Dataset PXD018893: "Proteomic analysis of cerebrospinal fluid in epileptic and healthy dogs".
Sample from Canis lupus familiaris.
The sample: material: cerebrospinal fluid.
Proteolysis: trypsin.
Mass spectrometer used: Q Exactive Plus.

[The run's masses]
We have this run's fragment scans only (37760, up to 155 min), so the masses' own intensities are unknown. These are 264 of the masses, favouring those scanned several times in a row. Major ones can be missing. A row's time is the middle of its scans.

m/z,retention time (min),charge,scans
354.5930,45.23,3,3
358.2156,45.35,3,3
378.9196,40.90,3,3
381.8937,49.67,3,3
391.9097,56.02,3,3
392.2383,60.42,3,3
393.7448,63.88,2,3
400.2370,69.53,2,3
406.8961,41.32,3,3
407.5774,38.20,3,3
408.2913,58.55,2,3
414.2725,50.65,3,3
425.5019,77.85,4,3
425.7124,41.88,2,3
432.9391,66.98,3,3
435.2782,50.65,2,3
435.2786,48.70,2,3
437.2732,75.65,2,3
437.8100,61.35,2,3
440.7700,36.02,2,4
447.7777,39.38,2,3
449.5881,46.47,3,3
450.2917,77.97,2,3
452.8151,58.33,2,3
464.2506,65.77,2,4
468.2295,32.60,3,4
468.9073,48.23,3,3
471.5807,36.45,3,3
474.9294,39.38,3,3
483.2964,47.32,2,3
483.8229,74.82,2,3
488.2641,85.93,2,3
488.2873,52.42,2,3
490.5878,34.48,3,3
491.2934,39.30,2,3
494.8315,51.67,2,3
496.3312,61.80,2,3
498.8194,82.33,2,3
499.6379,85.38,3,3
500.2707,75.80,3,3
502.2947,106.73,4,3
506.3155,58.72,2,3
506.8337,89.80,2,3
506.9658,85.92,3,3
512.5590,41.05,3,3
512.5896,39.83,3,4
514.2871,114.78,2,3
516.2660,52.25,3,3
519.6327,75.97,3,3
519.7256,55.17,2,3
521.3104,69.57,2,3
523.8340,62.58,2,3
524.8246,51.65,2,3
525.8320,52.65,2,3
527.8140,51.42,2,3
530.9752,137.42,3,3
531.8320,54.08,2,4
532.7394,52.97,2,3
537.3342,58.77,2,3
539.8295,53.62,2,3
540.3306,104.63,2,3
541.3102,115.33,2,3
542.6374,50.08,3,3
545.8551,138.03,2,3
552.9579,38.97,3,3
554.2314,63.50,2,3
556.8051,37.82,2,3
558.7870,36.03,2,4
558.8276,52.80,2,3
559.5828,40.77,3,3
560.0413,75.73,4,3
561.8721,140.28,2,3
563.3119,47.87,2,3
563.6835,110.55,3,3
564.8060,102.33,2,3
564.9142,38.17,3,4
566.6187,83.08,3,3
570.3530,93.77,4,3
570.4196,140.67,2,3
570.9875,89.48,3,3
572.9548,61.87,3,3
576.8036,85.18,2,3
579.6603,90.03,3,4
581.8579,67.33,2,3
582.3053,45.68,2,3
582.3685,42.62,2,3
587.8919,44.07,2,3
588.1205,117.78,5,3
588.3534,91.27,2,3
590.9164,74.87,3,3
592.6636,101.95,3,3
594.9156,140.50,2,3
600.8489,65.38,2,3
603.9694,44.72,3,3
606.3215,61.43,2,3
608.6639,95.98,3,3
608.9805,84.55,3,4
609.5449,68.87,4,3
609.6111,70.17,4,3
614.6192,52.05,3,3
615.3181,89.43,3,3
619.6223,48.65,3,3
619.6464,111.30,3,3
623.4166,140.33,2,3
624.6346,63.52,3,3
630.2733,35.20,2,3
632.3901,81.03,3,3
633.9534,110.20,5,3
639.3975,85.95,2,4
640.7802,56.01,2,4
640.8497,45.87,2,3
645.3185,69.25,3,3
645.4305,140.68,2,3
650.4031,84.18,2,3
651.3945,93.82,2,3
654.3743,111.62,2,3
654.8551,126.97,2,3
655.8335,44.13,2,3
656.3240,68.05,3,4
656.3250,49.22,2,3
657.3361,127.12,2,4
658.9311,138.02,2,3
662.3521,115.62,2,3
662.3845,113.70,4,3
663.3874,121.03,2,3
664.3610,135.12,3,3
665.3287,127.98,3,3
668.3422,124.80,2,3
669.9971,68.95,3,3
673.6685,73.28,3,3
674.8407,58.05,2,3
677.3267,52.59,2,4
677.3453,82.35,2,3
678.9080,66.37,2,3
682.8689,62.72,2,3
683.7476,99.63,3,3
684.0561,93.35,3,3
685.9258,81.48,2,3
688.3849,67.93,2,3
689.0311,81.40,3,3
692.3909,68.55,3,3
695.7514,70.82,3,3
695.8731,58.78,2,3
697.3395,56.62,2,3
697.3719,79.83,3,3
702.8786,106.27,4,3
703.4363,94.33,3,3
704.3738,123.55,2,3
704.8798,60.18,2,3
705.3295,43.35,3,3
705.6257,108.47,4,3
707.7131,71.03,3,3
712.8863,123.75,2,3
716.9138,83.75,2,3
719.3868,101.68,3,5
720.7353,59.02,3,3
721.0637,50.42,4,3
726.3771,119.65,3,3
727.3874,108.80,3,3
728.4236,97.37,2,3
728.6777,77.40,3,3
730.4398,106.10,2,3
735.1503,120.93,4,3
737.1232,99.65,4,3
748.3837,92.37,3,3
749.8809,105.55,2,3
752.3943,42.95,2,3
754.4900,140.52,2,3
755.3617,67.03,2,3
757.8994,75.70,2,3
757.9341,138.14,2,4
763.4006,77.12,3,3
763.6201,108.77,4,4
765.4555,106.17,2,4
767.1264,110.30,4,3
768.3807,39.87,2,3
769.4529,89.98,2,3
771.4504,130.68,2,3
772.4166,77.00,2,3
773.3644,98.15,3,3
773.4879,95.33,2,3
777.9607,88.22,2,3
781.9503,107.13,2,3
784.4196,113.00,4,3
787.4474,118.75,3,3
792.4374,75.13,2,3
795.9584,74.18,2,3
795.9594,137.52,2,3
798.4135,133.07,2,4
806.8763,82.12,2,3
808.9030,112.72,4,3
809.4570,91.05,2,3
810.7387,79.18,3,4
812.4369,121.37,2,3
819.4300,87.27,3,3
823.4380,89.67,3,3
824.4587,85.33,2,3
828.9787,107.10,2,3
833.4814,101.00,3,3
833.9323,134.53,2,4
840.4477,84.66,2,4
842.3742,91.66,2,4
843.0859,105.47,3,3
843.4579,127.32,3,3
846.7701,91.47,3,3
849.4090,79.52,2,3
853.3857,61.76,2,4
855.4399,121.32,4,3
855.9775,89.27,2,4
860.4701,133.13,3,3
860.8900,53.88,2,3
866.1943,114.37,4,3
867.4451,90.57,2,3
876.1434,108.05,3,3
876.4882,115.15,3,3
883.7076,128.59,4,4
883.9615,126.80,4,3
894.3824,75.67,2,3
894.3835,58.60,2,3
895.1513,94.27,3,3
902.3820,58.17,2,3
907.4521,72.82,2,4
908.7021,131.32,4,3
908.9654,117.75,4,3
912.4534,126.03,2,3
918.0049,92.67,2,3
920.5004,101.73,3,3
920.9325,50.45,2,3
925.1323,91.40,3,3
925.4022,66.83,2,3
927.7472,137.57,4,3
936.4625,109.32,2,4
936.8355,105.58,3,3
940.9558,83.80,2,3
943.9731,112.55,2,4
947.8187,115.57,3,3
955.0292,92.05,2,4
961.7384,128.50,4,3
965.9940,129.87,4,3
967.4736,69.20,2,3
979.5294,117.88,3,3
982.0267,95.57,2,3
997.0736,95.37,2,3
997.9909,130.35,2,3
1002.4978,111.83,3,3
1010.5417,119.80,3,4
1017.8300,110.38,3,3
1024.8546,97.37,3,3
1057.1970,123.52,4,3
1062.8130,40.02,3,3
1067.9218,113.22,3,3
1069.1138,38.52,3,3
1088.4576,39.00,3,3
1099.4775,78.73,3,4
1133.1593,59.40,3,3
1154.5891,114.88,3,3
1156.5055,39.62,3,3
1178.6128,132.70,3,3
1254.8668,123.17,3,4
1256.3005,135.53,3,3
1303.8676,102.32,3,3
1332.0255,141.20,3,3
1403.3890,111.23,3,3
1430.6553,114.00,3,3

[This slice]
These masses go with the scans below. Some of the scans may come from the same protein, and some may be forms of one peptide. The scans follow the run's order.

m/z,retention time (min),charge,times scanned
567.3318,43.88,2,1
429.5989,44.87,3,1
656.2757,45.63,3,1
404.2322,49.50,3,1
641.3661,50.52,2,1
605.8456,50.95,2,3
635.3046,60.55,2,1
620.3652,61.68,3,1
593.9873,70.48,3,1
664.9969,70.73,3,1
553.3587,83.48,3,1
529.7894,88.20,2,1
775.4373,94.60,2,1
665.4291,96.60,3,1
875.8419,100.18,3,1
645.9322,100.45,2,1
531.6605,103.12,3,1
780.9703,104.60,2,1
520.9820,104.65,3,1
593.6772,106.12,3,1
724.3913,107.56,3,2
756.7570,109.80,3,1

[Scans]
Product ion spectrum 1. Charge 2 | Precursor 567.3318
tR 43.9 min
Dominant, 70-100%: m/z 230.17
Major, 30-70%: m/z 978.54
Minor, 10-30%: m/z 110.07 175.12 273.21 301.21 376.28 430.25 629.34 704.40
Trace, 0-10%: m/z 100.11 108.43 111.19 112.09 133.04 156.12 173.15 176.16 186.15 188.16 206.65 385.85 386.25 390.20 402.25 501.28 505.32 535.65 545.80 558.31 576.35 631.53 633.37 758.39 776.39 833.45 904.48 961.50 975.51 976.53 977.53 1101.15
Annotation: tag ion = 230.17 | a1 = 273.21 | b1 = 301.21 | y1 = 376.28 | a2 = 402.25 | b2 = 430.25 | b3 = 501.28 | y2 = 505.32 | b4 = 558.31 | y3 = 576.35 | b5 = 629.34 | y4 = 633.37 | y5 = 704.40 | b6 = 758.39 | y6 = 833.45
Suggested sequence: [+229.1629]-AEAGAEK[+229.1629], probability 99%
From: Neurofilament medium chain (NEFM, A0A8C0T9J8)

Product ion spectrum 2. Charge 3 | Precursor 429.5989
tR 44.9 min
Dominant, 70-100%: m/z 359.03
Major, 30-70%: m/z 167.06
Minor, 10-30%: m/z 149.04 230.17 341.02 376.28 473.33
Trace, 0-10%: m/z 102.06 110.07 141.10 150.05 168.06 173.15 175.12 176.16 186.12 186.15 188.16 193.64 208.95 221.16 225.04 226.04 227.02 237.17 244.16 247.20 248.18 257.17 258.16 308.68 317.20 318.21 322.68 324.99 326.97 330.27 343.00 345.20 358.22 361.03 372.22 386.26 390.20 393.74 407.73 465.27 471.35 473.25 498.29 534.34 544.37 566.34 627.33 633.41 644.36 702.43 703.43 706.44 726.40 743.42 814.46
Annotation: imm E = 102.06 | b1++ = 193.64 | tag ion = 230.17 | y2++ = 237.17 | b2++ = 258.16 | b3++ = 322.68 | b4++ = 372.22 | y1 = 376.28 | b5++ = 407.73 | y2 = 473.33 | b2-NH3 = 498.29 | y3 = 544.37 | b3-NH3 = 627.33 | b3 = 644.36 | b4-NH3 = 726.40 | b4 = 743.42 | b5 = 814.46
Suggested sequence: [+229.1629]-REEVAPK[+229.1629], probability 99%
From: Neurofilament medium chain (NEFM, A0A8C0T9J8)

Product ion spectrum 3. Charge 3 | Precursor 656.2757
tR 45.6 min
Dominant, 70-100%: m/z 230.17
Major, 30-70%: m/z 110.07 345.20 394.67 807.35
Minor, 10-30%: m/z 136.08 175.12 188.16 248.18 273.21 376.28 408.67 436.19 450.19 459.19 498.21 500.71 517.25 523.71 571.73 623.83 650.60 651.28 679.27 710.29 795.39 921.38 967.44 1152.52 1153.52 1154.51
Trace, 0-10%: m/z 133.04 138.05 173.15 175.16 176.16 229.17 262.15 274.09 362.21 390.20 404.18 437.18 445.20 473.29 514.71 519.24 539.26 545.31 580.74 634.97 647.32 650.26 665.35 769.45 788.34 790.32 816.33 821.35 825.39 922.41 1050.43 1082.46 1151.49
Annotation: imm H = 110.07 | imm C(cam) = 133.04 | imm Y = 136.08 | y1 = 175.12 | tag ion = 230.17 | y6++ = 404.18 | b4++ = 408.67 | b5-H2O++ = 450.19 | b5++ = 459.19 | y3 = 498.21 | b6-H2O++ = 514.71 | b2 = 519.24 | b6++ = 523.71 | b7-H2O++ = 571.73 | b7++ = 580.74 | prec-H2O+++ = 650.26 | prec-NH3+++ = 650.60 | a3 = 651.28 | b3 = 679.27 | y5 = 710.29 | a4 = 788.34 | y6-NH3 = 790.32 | y6 = 807.35 | b4 = 816.33 | y8 = 1050.43
Suggested sequence: [+229.1629]-EC[+57.0215]C[+57.0215]HTENPPDC[+57.0215]YR, probability 98%
From: Afamin (AFM, A0A8I3NCZ8)

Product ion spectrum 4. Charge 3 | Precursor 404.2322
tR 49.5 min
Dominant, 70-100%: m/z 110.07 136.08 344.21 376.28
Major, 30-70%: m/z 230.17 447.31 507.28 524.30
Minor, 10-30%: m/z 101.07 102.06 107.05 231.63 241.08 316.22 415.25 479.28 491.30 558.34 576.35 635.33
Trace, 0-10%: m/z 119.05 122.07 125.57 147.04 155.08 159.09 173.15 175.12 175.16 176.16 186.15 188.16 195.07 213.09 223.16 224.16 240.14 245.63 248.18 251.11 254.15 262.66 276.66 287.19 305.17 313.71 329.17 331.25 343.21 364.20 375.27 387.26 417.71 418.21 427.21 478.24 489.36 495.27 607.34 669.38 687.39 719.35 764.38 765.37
Annotation: imm Q = 101.07 | imm E = 102.06 | imm Y = 136.08 | y2++ = 224.16 | tag ion = 230.17 | b1 = 287.19 | a2 = 316.22 | b2 = 344.21 | y1 = 376.28 | y2 = 447.31 | a3 = 479.28 | b3 = 507.28 | y3-H2O = 558.34 | y3 = 576.35 | a4 = 607.34 | b4 = 635.33 | y4-NH3 = 687.39 | b5 = 764.38
Suggested sequence: [+229.1629]-GGYQEAK[+229.1629], probability 99%
From: Riboflavin kinase (A0A8C0Q1P7)

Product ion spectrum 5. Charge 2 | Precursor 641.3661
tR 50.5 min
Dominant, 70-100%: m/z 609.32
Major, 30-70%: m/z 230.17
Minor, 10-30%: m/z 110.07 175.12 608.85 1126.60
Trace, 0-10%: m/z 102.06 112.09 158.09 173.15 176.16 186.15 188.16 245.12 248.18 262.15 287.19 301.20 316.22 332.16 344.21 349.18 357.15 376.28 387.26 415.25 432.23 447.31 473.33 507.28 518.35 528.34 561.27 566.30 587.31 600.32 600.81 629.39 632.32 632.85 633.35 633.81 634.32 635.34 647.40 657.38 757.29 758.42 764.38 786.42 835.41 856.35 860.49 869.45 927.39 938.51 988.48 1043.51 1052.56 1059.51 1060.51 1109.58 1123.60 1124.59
Relative to scan 4, the neutral mass is about 71.04 Da heavier. The peaks in common include scan 4's y1 and y2. Moved by the same mass: scan 4's b2 to 415.25 (b3 here), b5 to 835.41 (b6 here).
Annotation: imm E = 102.06 | tag ion = 230.17 | b1 = 301.20 | y1 = 376.28 | a3 = 387.26 | b3 = 415.25 | y2 = 447.31 | prec-NH3++ = 632.85 | prec-NH3++ iso1 = 633.35 | b6 = 835.41
Suggested sequence: [+229.1629]-AGGYQEAK[+229.1629], probability 90%
From: Riboflavin kinase (A0A8C0Q1P7)

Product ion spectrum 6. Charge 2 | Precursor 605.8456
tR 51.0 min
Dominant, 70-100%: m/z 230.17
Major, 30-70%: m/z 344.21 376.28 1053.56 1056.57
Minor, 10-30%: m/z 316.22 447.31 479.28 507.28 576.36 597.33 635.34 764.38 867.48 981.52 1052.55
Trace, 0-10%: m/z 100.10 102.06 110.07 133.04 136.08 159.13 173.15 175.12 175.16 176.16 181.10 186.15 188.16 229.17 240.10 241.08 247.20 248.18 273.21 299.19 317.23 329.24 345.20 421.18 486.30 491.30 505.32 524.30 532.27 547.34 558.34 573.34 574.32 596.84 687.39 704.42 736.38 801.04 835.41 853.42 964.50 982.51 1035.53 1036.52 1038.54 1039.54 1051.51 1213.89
Same neutral mass as scan 4, at another charge. Recurring here: that scan's b2, b3, b4, b5, y1, y2 and y3.
Annotation: imm E = 102.06 | imm Y = 136.08 | tag ion = 230.17 | a2 = 316.22 | b2 = 344.21 | y1 = 376.28 | y2 = 447.31 | a3 = 479.28 | b3 = 507.28 | y3-H2O = 558.34 | y3 = 576.36 | prec-H2O++ = 596.84 | prec-NH3++ = 597.33 | b4 = 635.34 | y4-NH3 = 687.39 | y4 = 704.42 | a5 = 736.38 | b5 = 764.38 | b6 = 835.41 | y5 = 867.48
Suggested sequence: [+229.1629]-GGYQEAK[+229.1629], probability 98%
From: Riboflavin kinase (A0A8C0Q1P7)

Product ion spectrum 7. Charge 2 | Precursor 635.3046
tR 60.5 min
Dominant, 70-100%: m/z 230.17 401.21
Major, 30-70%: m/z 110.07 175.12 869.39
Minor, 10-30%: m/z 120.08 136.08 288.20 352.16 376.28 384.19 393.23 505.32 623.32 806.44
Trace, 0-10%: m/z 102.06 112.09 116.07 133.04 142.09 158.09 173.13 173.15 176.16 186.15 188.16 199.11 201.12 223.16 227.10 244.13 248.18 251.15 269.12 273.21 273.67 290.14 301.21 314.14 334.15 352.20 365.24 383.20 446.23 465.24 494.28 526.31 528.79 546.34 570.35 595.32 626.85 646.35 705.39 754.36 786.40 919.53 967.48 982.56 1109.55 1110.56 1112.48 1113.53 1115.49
Annotation: imm E = 102.06 | imm R-NH3 = 112.09 | imm Y = 136.08 | y1-NH3 = 158.09 | y1 = 175.12 | tag ion = 230.17 | a1 = 365.24 | y3-H2O = 383.20 | y3-NH3 = 384.19 | b1 = 393.23 | y3 = 401.21 | b2 = 494.28 | a3 = 595.32 | b3 = 623.32 | b4 = 754.36 | b5 = 869.39
Suggested sequence: [+229.1629]-YTEMDPER, probability 98%
From: Calcyon neuron specific vesicular protein (CALY, A0A8P0PFV7)

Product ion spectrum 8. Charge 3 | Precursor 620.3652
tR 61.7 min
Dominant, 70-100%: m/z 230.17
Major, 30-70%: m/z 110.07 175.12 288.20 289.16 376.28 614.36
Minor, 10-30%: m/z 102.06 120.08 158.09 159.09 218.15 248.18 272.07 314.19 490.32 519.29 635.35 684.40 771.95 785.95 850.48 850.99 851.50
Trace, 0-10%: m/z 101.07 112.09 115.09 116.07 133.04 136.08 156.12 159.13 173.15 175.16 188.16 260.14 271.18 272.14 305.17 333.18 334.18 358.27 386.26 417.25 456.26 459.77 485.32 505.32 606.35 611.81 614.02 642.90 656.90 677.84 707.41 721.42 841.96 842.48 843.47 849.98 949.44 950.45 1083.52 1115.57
Annotation: imm E = 102.06 | imm R-NH3 = 112.09 | y1-NH3 = 158.09 | y1 = 175.12 | tag ion = 230.17 | y2-NH3 = 271.18 | y2 = 288.20 | a1 = 358.27 | b1 = 386.26 | y3 = 417.25 | b4++ = 485.32 | prec-H2O+++ = 614.02 | prec-NH3+++ = 614.36 | b7++ = 656.90 | b8++ = 721.42 | b9++ = 785.95 | b10++ = 842.48 | y9 = 1115.57
Suggested sequence: [+229.1629]-RK[+229.1629]PELTEEELR via the M+1 peak, probability 99%
From: Afamin (AFM, A0A8I3NCZ8)

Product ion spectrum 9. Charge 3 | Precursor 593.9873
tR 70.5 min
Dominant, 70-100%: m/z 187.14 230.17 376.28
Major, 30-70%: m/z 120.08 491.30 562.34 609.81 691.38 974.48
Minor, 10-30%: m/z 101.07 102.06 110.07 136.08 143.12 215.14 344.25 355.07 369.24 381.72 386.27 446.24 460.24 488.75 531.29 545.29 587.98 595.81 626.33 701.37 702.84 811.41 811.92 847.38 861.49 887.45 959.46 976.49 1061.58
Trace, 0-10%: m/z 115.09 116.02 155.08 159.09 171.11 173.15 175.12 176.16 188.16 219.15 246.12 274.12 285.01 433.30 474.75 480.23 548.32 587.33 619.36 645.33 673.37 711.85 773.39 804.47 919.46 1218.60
Annotation: imm E = 102.06 | imm F = 120.08 | internal-GL-CO = 143.12 | internal-GL = 171.11 | tag ion = 230.17 | y1 = 376.28 | b1 = 386.27 | b5++ = 460.24 | b6-NH3++ = 480.23 | b6++ = 488.75 | y2 = 491.30 | b7++ = 545.29 | y3 = 562.34 | prec-H2O+++ = 587.98 | b8++ = 609.81 | b3-NH3 = 626.33 | b9++ = 645.33 | y4-H2O = 673.37 | y4 = 691.38 | b10++ = 702.84 | b4-NH3 = 773.39 | y5 = 804.47 | y6 = 861.49 | b5 = 919.46 | b6-NH3 = 959.46 | b6 = 976.49 | b8 = 1218.60
Suggested sequence: [+229.1629]-RPC[+57.0215]FEGLEADK[+229.1629], probability 99%
From: Afamin (AFM, A0A8I3NCZ8)

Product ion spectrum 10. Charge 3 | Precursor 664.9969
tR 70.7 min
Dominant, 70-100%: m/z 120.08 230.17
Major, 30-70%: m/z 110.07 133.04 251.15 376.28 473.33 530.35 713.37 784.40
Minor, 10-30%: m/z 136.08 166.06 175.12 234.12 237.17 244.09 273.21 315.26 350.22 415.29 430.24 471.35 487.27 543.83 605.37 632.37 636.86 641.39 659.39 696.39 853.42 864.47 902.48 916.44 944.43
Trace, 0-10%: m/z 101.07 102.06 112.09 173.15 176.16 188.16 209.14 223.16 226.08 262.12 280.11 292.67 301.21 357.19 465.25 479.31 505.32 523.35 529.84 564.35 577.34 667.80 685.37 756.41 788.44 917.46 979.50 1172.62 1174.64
Annotation: imm E = 102.06 | imm F = 120.08 | imm C(cam) = 133.04 | internal-NE-H2O = 226.08 | tag ion = 230.17 | internal-FN-CO = 234.12 | y2++ = 237.17 | internal-NE = 244.09 | internal-FN = 262.12 | a1 = 273.21 | b1 = 301.21 | y1 = 376.28 | y2 = 473.33 | b3 = 487.27 | y3 = 530.35 | y4-H2O = 641.39 | y4 = 659.39 | a5 = 685.37 | b5 = 713.37 | a6 = 756.41 | b6 = 784.40 | y5 = 788.44 | y6 = 902.48 | a7 = 916.44 | b7 = 944.43
Suggested sequence: [+229.1629]-AEGPEAC[+57.0215]FNEEGPK[+229.1629], probability 99%
From: Afamin (AFM, A0A8I3NCZ8)

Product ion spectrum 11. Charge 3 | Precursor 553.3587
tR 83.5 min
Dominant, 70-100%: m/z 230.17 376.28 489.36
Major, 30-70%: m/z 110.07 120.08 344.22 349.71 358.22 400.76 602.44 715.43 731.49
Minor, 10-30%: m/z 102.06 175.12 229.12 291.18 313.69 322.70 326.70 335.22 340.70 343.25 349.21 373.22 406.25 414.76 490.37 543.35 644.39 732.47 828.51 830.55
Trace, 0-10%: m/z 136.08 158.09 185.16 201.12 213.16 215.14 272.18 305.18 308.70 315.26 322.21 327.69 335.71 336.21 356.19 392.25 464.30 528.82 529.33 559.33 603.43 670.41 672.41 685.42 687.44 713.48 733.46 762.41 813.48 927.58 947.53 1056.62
Annotation: tag ion = 230.17 | a1 = 315.26 | b1 = 343.25 | y1 = 376.28 | b5-NH3++ = 406.25 | b5++ = 414.76 | b6++ = 464.30 | y2 = 489.36 | b7++ = 528.82 | b3 = 559.33 | y3 = 602.44 | b4 = 672.41 | y4-H2O = 713.48 | y4 = 731.49 | b5 = 828.51 | y5 = 830.55 | b6 = 927.58 | b7 = 1056.62
Suggested sequence: [+229.1629]-ITN[+0.9840]LRVQ[+0.9840]LLK[+229.1629], probability 95%
From: Netrin-4 (NTN4, A0A8C0NCN7)

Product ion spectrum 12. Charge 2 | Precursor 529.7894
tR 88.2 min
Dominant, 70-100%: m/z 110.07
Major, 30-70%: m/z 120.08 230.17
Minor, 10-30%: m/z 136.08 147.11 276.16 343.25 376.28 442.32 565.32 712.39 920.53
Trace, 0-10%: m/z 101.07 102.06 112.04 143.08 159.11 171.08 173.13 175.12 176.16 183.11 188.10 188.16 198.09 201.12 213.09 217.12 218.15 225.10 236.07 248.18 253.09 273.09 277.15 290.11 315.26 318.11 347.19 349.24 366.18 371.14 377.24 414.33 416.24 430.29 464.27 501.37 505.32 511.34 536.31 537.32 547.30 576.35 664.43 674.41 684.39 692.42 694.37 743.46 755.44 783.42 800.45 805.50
Annotation: imm F = 120.08 | y2-H2O = 201.12 | tag ion = 230.17 | y3 = 276.16 | y4 = 347.19 | a1 = 349.24 | b1 = 377.24 | b2 = 464.27 | a3 = 537.32 | b3-H2O = 547.30 | b3 = 565.32 | a4 = 684.39 | b4-H2O = 694.37 | b4 = 712.39 | b5 = 783.42
Suggested sequence: [+229.1629]-FSTFAGSI, probability 95%
From: Neurofilament medium chain (NEFM, A0A8C0T9J8)

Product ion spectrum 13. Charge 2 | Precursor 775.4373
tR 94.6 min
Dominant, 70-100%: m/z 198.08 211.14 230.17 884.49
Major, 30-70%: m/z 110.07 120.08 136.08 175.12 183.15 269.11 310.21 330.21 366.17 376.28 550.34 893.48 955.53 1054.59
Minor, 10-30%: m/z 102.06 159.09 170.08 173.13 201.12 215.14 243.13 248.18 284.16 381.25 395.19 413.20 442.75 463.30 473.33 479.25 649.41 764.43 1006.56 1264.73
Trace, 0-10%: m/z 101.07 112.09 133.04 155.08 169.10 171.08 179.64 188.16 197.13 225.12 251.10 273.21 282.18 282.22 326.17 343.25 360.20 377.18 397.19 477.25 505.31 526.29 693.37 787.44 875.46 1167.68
Annotation: a1 = 102.06 | a2 = 215.14 | b2-H2O = 225.12 | tag ion = 230.17 | b2 = 243.13 | b3-H2O = 326.17 | y1 = 376.28 | b4-H2O = 413.20 | y2 = 463.30 | b5-H2O = 526.29 | y3 = 550.34 | y4 = 649.41 | y5 = 764.43 | y6-H2O = 875.46 | y6 = 893.48 | y7 = 1006.56
Suggested sequence: ELTSLLEDVSSK[+229.1629], probability 90%
From: Afamin (AFM, A0A8I3NCZ8)

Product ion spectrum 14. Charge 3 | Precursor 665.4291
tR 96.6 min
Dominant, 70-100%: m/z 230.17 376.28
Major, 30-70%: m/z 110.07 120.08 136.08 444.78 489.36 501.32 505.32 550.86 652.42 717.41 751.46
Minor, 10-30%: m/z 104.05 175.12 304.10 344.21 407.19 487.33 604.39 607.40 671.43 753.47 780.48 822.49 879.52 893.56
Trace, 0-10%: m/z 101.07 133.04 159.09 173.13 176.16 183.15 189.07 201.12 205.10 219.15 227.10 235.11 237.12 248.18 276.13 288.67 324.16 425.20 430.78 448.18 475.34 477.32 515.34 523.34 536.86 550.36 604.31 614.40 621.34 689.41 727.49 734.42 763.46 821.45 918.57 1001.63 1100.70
Annotation: imm Q = 101.07 | imm Y = 136.08 | tag ion = 230.17 | y1 = 376.28 | b4++ = 444.78 | y2 = 489.36 | b5++ = 501.32 | b6++ = 550.86 | b7++ = 607.40 | y3 = 652.42 | b8++ = 671.43 | y4-NH3 = 763.46 | y4 = 780.48 | y5 = 893.56 | b5 = 1001.63
Suggested sequence: [+229.1629]-TK[+229.1629]AELVIQYLK[+229.1629] via the M+1 peak, probability 99%
From: Afamin (AFM, A0A8I3NCZ8)

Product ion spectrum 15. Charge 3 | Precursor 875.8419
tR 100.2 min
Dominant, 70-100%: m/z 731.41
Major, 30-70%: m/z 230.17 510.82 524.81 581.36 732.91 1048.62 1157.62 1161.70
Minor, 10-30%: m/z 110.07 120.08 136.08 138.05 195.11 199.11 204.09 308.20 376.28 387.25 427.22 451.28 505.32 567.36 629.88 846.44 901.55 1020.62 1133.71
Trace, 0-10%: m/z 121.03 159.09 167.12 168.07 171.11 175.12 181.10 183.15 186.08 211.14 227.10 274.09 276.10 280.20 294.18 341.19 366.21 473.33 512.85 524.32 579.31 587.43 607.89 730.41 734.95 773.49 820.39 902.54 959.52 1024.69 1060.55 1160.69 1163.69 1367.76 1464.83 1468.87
Annotation: imm F = 120.08 | internal-PP-CO = 167.12 | internal-PT-CO = 171.11 | internal-PT-H2O = 181.10 | internal-LP-CO = 183.15 | internal-PP = 195.11 | internal-PT = 199.11 | internal-LP = 211.14 | internal-PE = 227.10 | tag ion = 230.17 | internal-LPP = 308.20 | y4++ = 366.21 | y1 = 376.28 | b3++ = 387.25 | internal-PTLD = 427.22 | b5++ = 451.28 | y2 = 505.32 | b6++ = 524.81 | y8++ = 579.31 | b7++ = 581.36 | b1 = 587.43 | b8++ = 629.88 | y4 = 731.41 | y11++ = 732.91 | b10++ = 734.95 | b3 = 773.49 | y5 = 846.44 | b5 = 901.55 | y6 = 959.52 | a6 = 1020.62 | b6 = 1048.62 | a7 = 1133.71 | y8 = 1157.62 | b7 = 1161.70 | y10 = 1367.76 | y11 = 1464.83
Suggested sequence: [+229.1629]-K[+229.1629]ADAGFLPPLPTLDPEEK[+229.1629], probability 99%
From: Afamin (AFM, A0A8I3NCZ8)

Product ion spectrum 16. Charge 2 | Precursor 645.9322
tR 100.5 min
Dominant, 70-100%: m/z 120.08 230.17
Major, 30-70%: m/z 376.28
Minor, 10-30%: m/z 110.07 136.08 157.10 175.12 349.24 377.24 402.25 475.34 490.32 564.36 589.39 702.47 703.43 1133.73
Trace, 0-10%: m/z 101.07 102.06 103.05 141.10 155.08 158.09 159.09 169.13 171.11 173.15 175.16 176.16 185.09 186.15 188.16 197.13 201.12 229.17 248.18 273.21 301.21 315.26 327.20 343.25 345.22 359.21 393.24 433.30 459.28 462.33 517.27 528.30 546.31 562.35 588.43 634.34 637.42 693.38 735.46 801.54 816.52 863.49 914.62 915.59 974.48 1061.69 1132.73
Annotation: imm F = 120.08 | tag ion = 230.17 | internal-LVN = 327.20 | a1 = 349.24 | y1 = 376.28 | b1 = 377.24 | a2 = 462.33 | y2 = 475.34 | b2 = 490.32 | y3 = 588.43 | b3 = 589.39 | prec-NH3++ = 637.42 | y4 = 702.47 | b4 = 703.43 | y5 = 801.54 | b5 = 816.52 | y6 = 914.62 | b6 = 915.59
Suggested sequence: [+229.1629]-FLVNLVK[+229.1629], probability 99%
From: Afamin (AFM, A0A8I3NCZ8)

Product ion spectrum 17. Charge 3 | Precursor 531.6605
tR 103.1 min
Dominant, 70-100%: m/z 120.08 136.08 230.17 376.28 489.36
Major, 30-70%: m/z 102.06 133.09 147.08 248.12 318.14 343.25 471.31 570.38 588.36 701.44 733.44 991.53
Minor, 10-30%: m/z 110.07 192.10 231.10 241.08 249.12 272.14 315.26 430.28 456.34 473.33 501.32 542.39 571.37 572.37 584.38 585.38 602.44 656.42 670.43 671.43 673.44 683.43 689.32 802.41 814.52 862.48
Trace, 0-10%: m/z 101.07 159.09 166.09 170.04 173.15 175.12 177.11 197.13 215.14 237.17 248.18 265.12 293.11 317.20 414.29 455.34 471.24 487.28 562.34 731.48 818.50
Annotation: imm E = 102.06 | imm Y = 136.08 | tag ion = 230.17 | a1 = 315.26 | b1 = 343.25 | y1 = 376.28 | b2 = 414.29 | b3 = 471.31 | y2 = 489.36 | a4 = 542.39 | b4 = 570.38 | y3 = 602.44 | y4 = 731.48 | b5 = 733.44 | b6 = 862.48 | b7 = 991.53
Suggested sequence: [+229.1629]-IAGVYEELLK[+229.1629], probability 99%
From: Afamin (AFM, A0A8I3NCZ8)

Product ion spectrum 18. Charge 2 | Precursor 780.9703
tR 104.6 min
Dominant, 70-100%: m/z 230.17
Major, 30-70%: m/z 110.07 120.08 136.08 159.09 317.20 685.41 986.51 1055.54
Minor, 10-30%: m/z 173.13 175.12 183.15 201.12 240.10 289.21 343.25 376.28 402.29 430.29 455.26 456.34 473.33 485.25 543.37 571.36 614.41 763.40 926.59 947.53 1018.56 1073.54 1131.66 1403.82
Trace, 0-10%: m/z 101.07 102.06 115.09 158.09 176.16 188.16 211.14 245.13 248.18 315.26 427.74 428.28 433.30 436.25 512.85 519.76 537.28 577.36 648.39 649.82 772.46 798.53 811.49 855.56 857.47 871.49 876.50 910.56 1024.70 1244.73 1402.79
Annotation: imm Y = 136.08 | y1-NH3 = 158.09 | y1 = 175.12 | tag ion = 230.17 | y2-NH3 = 245.13 | a1 = 289.21 | b1 = 317.20 | a2 = 402.29 | b2 = 430.29 | y4-NH3 = 455.26 | b3 = 543.37 | b4 = 614.41 | y7 = 763.40 | prec-NH3++ = 772.46 | b6 = 798.53 | b7 = 855.56 | y8 = 876.50 | b8 = 926.59 | y9 = 947.53 | y10 = 1018.56 | y11 = 1131.66 | y12 = 1244.73
Suggested sequence: [+229.1629]-SILAAIGAYPLSR, probability 99%
From: Calcyon neuron specific vesicular protein (CALY, A0A8P0PFV7)

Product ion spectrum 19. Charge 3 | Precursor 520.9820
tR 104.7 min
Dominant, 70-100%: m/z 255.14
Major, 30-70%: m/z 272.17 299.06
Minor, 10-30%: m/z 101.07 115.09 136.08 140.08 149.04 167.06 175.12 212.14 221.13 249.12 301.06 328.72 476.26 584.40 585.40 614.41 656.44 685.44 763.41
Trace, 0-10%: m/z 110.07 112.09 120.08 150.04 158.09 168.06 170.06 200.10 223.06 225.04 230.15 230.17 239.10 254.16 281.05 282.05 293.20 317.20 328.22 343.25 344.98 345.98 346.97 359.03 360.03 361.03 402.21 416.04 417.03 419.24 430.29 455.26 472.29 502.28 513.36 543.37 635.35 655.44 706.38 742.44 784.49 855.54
Same neutral mass as scan 18, at another charge and at about the same time. Shared peaks include that scan's b1, b2, b3, b4, b7, y1 and y7.
Annotation: imm R-NH3 = 112.09 | imm Y = 136.08 | y1-NH3 = 158.09 | y1 = 175.12 | tag ion = 230.17 | b1 = 317.20 | b2 = 430.29 | y4-NH3 = 455.26 | y4 = 472.29 | b3 = 543.37 | b4 = 614.41 | y5 = 635.35 | b5 = 685.44 | y6 = 706.38 | y7 = 763.41 | b7 = 855.54
Suggested sequence: [+229.1629]-SILAAIGAYPLSR, probability 99%
From: Calcyon neuron specific vesicular protein (CALY, A0A8P0PFV7)

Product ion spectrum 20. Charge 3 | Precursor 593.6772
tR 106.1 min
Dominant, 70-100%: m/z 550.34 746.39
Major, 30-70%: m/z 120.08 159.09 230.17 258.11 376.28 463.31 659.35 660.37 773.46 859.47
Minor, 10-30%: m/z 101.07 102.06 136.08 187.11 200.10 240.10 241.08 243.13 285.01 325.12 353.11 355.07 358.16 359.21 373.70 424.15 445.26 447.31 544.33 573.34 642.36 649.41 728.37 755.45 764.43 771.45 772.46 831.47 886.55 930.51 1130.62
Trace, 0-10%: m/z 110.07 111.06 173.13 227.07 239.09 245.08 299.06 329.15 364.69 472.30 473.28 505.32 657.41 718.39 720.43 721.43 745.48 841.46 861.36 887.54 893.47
Compared with scan 13, the neutral mass is about 229.15 Da heavier. Shared peaks include that scan's y1, y2, y3, y4, y5 and y6.
Annotation: imm E = 102.06 | tag ion = 230.17 | internal-LED = 358.16 | b1 = 359.21 | y1 = 376.28 | y2 = 463.31 | b2 = 472.30 | y3 = 550.34 | b3 = 573.34 | b4-H2O = 642.36 | y4 = 649.41 | b4 = 660.37 | b5-H2O = 755.45 | y5 = 764.43 | b5 = 773.46 | b6 = 886.55 | y6 = 893.47 | b8 = 1130.62
Suggested sequence: [+229.1629]-ELTSLLEDVSSK[+229.1629], probability 99%
From: Afamin (AFM, A0A8I3NCZ8)

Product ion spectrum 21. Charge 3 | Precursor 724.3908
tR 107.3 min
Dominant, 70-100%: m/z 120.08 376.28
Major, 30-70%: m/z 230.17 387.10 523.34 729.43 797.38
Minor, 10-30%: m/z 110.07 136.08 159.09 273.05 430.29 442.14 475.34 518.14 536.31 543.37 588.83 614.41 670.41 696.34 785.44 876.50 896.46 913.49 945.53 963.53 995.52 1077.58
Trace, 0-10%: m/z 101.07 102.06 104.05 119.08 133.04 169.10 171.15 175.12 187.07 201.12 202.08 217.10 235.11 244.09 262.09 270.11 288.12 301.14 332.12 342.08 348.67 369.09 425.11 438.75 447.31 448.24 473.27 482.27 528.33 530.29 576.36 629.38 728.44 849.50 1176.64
Annotation: imm F = 120.08 | imm C(cam) = 133.04 | internal-AD = 187.07 | internal-VT = 201.12 | internal-SN = 202.08 | internal-FS-H2O = 217.10 | tag ion = 230.17 | internal-FS = 235.11 | internal-TC[+57.0215] = 262.09 | y3++ = 348.67 | y1 = 376.28 | b2 = 430.29 | y2 = 536.31 | b3 = 543.37 | b4 = 614.41 | y3 = 696.34 | b5 = 729.43 | y4 = 797.38 | b6 = 876.50 | y5 = 896.46 | b7-H2O = 945.53 | b7 = 963.53 | y6 = 995.52 | b8 = 1077.58 | b9 = 1176.64
Suggested sequence: [+229.1629]-SLLADFSNVVVTC[+57.0215]C[+57.0215]K[+229.1629], probability 99%
From: Afamin (AFM, A0A8I3NCZ8)

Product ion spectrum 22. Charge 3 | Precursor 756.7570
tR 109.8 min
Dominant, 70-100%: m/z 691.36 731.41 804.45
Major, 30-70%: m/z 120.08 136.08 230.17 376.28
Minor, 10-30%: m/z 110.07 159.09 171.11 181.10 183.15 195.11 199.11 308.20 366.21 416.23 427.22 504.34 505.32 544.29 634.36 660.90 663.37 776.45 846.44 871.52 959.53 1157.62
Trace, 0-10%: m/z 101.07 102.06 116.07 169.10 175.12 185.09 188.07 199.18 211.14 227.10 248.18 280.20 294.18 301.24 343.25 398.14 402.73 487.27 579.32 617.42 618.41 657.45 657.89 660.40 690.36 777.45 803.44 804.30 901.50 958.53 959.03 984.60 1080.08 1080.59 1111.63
Compared with scan 15, this peptide measures about 357.25 Da lighter. Shared peaks include that scan's y1, y2, y4, y4++, y5, y6, y8 and y8++. Moved by the same mass: scan 15's b3 to 416.23 (b2 here), b5 to 544.29 (b4 here), b6 to 691.36 (b5 here), b7 to 804.45 (b6 here).
Annotation: imm E = 102.06 | imm F = 120.08 | internal-PT-CO = 171.11 | internal-PT-H2O = 181.10 | internal-LP-CO = 183.15 | internal-PP = 195.11 | internal-PT = 199.11 | internal-LP = 211.14 | internal-PE = 227.10 | tag ion = 230.17 | internal-LPP = 308.20 | y4++ = 366.21 | y1 = 376.28 | b2 = 416.23 | internal-PTLD = 427.22 | b3 = 487.27 | y2 = 505.32 | b4 = 544.29 | y8++ = 579.32 | y3 = 634.36 | a5 = 663.37 | b5 = 691.36 | y4 = 731.41 | a6 = 776.45 | b6 = 804.45 | y5 = 846.44 | b7 = 901.50 | y6 = 959.53 | b9 = 1111.63 | y8 = 1157.62
Suggested sequence: [+229.1629]-ADAGFLPPLPTLDPEEK[+229.1629], probability 99%
From: Afamin (AFM, A0A8I3NCZ8)

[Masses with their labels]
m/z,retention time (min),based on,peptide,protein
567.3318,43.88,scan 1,[+229.1629]-AEAGAEK[+229.1629],NEFM
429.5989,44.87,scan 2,[+229.1629]-REEVAPK[+229.1629],NEFM
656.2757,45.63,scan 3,[+229.1629]-EC[+57.0215]C[+57.0215]HTENPPDC[+57.0215]YR,AFM
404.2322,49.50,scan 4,[+229.1629]-GGYQEAK[+229.1629],Riboflavin kinase (A0A8C0Q1P7)
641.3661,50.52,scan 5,[+229.1629]-AGGYQEAK[+229.1629],Riboflavin kinase (A0A8C0Q1P7)
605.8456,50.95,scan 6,[+229.1629]-GGYQEAK[+229.1629],Riboflavin kinase (A0A8C0Q1P7)
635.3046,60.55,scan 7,[+229.1629]-YTEMDPER,CALY
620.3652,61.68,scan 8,[+229.1629]-RK[+229.1629]PELTEEELR via the M+1 peak,AFM
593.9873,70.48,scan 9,[+229.1629]-RPC[+57.0215]FEGLEADK[+229.1629],AFM
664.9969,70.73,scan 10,[+229.1629]-AEGPEAC[+57.0215]FNEEGPK[+229.1629],AFM
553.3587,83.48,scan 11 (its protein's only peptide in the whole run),[+229.1629]-ITN[+0.9840]LRVQ[+0.9840]LLK[+229.1629],NTN4 (rests on one peptide)
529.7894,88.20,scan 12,[+229.1629]-FSTFAGSI,NEFM
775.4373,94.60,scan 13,ELTSLLEDVSSK[+229.1629],AFM
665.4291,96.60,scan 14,[+229.1629]-TK[+229.1629]AELVIQYLK[+229.1629] via the M+1 peak,AFM
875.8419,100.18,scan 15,[+229.1629]-K[+229.1629]ADAGFLPPLPTLDPEEK[+229.1629],AFM
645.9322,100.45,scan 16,[+229.1629]-FLVNLVK[+229.1629],AFM
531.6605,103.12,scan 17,[+229.1629]-IAGVYEELLK[+229.1629],AFM
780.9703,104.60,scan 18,[+229.1629]-SILAAIGAYPLSR,CALY
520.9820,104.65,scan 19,[+229.1629]-SILAAIGAYPLSR,CALY
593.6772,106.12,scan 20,[+229.1629]-ELTSLLEDVSSK[+229.1629],AFM
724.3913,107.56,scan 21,[+229.1629]-SLLADFSNVVVTC[+57.0215]C[+57.0215]K[+229.1629],AFM
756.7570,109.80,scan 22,[+229.1629]-ADAGFLPPLPTLDPEEK[+229.1629],AFM

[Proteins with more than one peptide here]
- Scans 1, 2 and 12: 3 peptides of Neurofilament medium chain (NEFM, A0A8C0T9J8). These scans cover residues 635-642, 817-823 and 854-860 of its 1085 residues.
- Scans 3, 8, 9, 10, 13, 14, 15, 16, 17, 20, 21 and 22: 11 peptides of Afamin (AFM, A0A8I3NCZ8). These scans cover residues 130-147, 204-214, 254-265, 373-395, 507-517 and 550-596 of its 604 residues.
- Scans 4, 5 and 6: 2 peptides of Riboflavin kinase (A0A8C0Q1P7). These scans cover residues 116-123 of its 500 residues.
- Scans 7, 18 and 19: 2 peptides of Calcyon neuron specific vesicular protein (CALY, A0A8P0PFV7). These scans cover residues 443-450 and 453-465 of its 536 residues.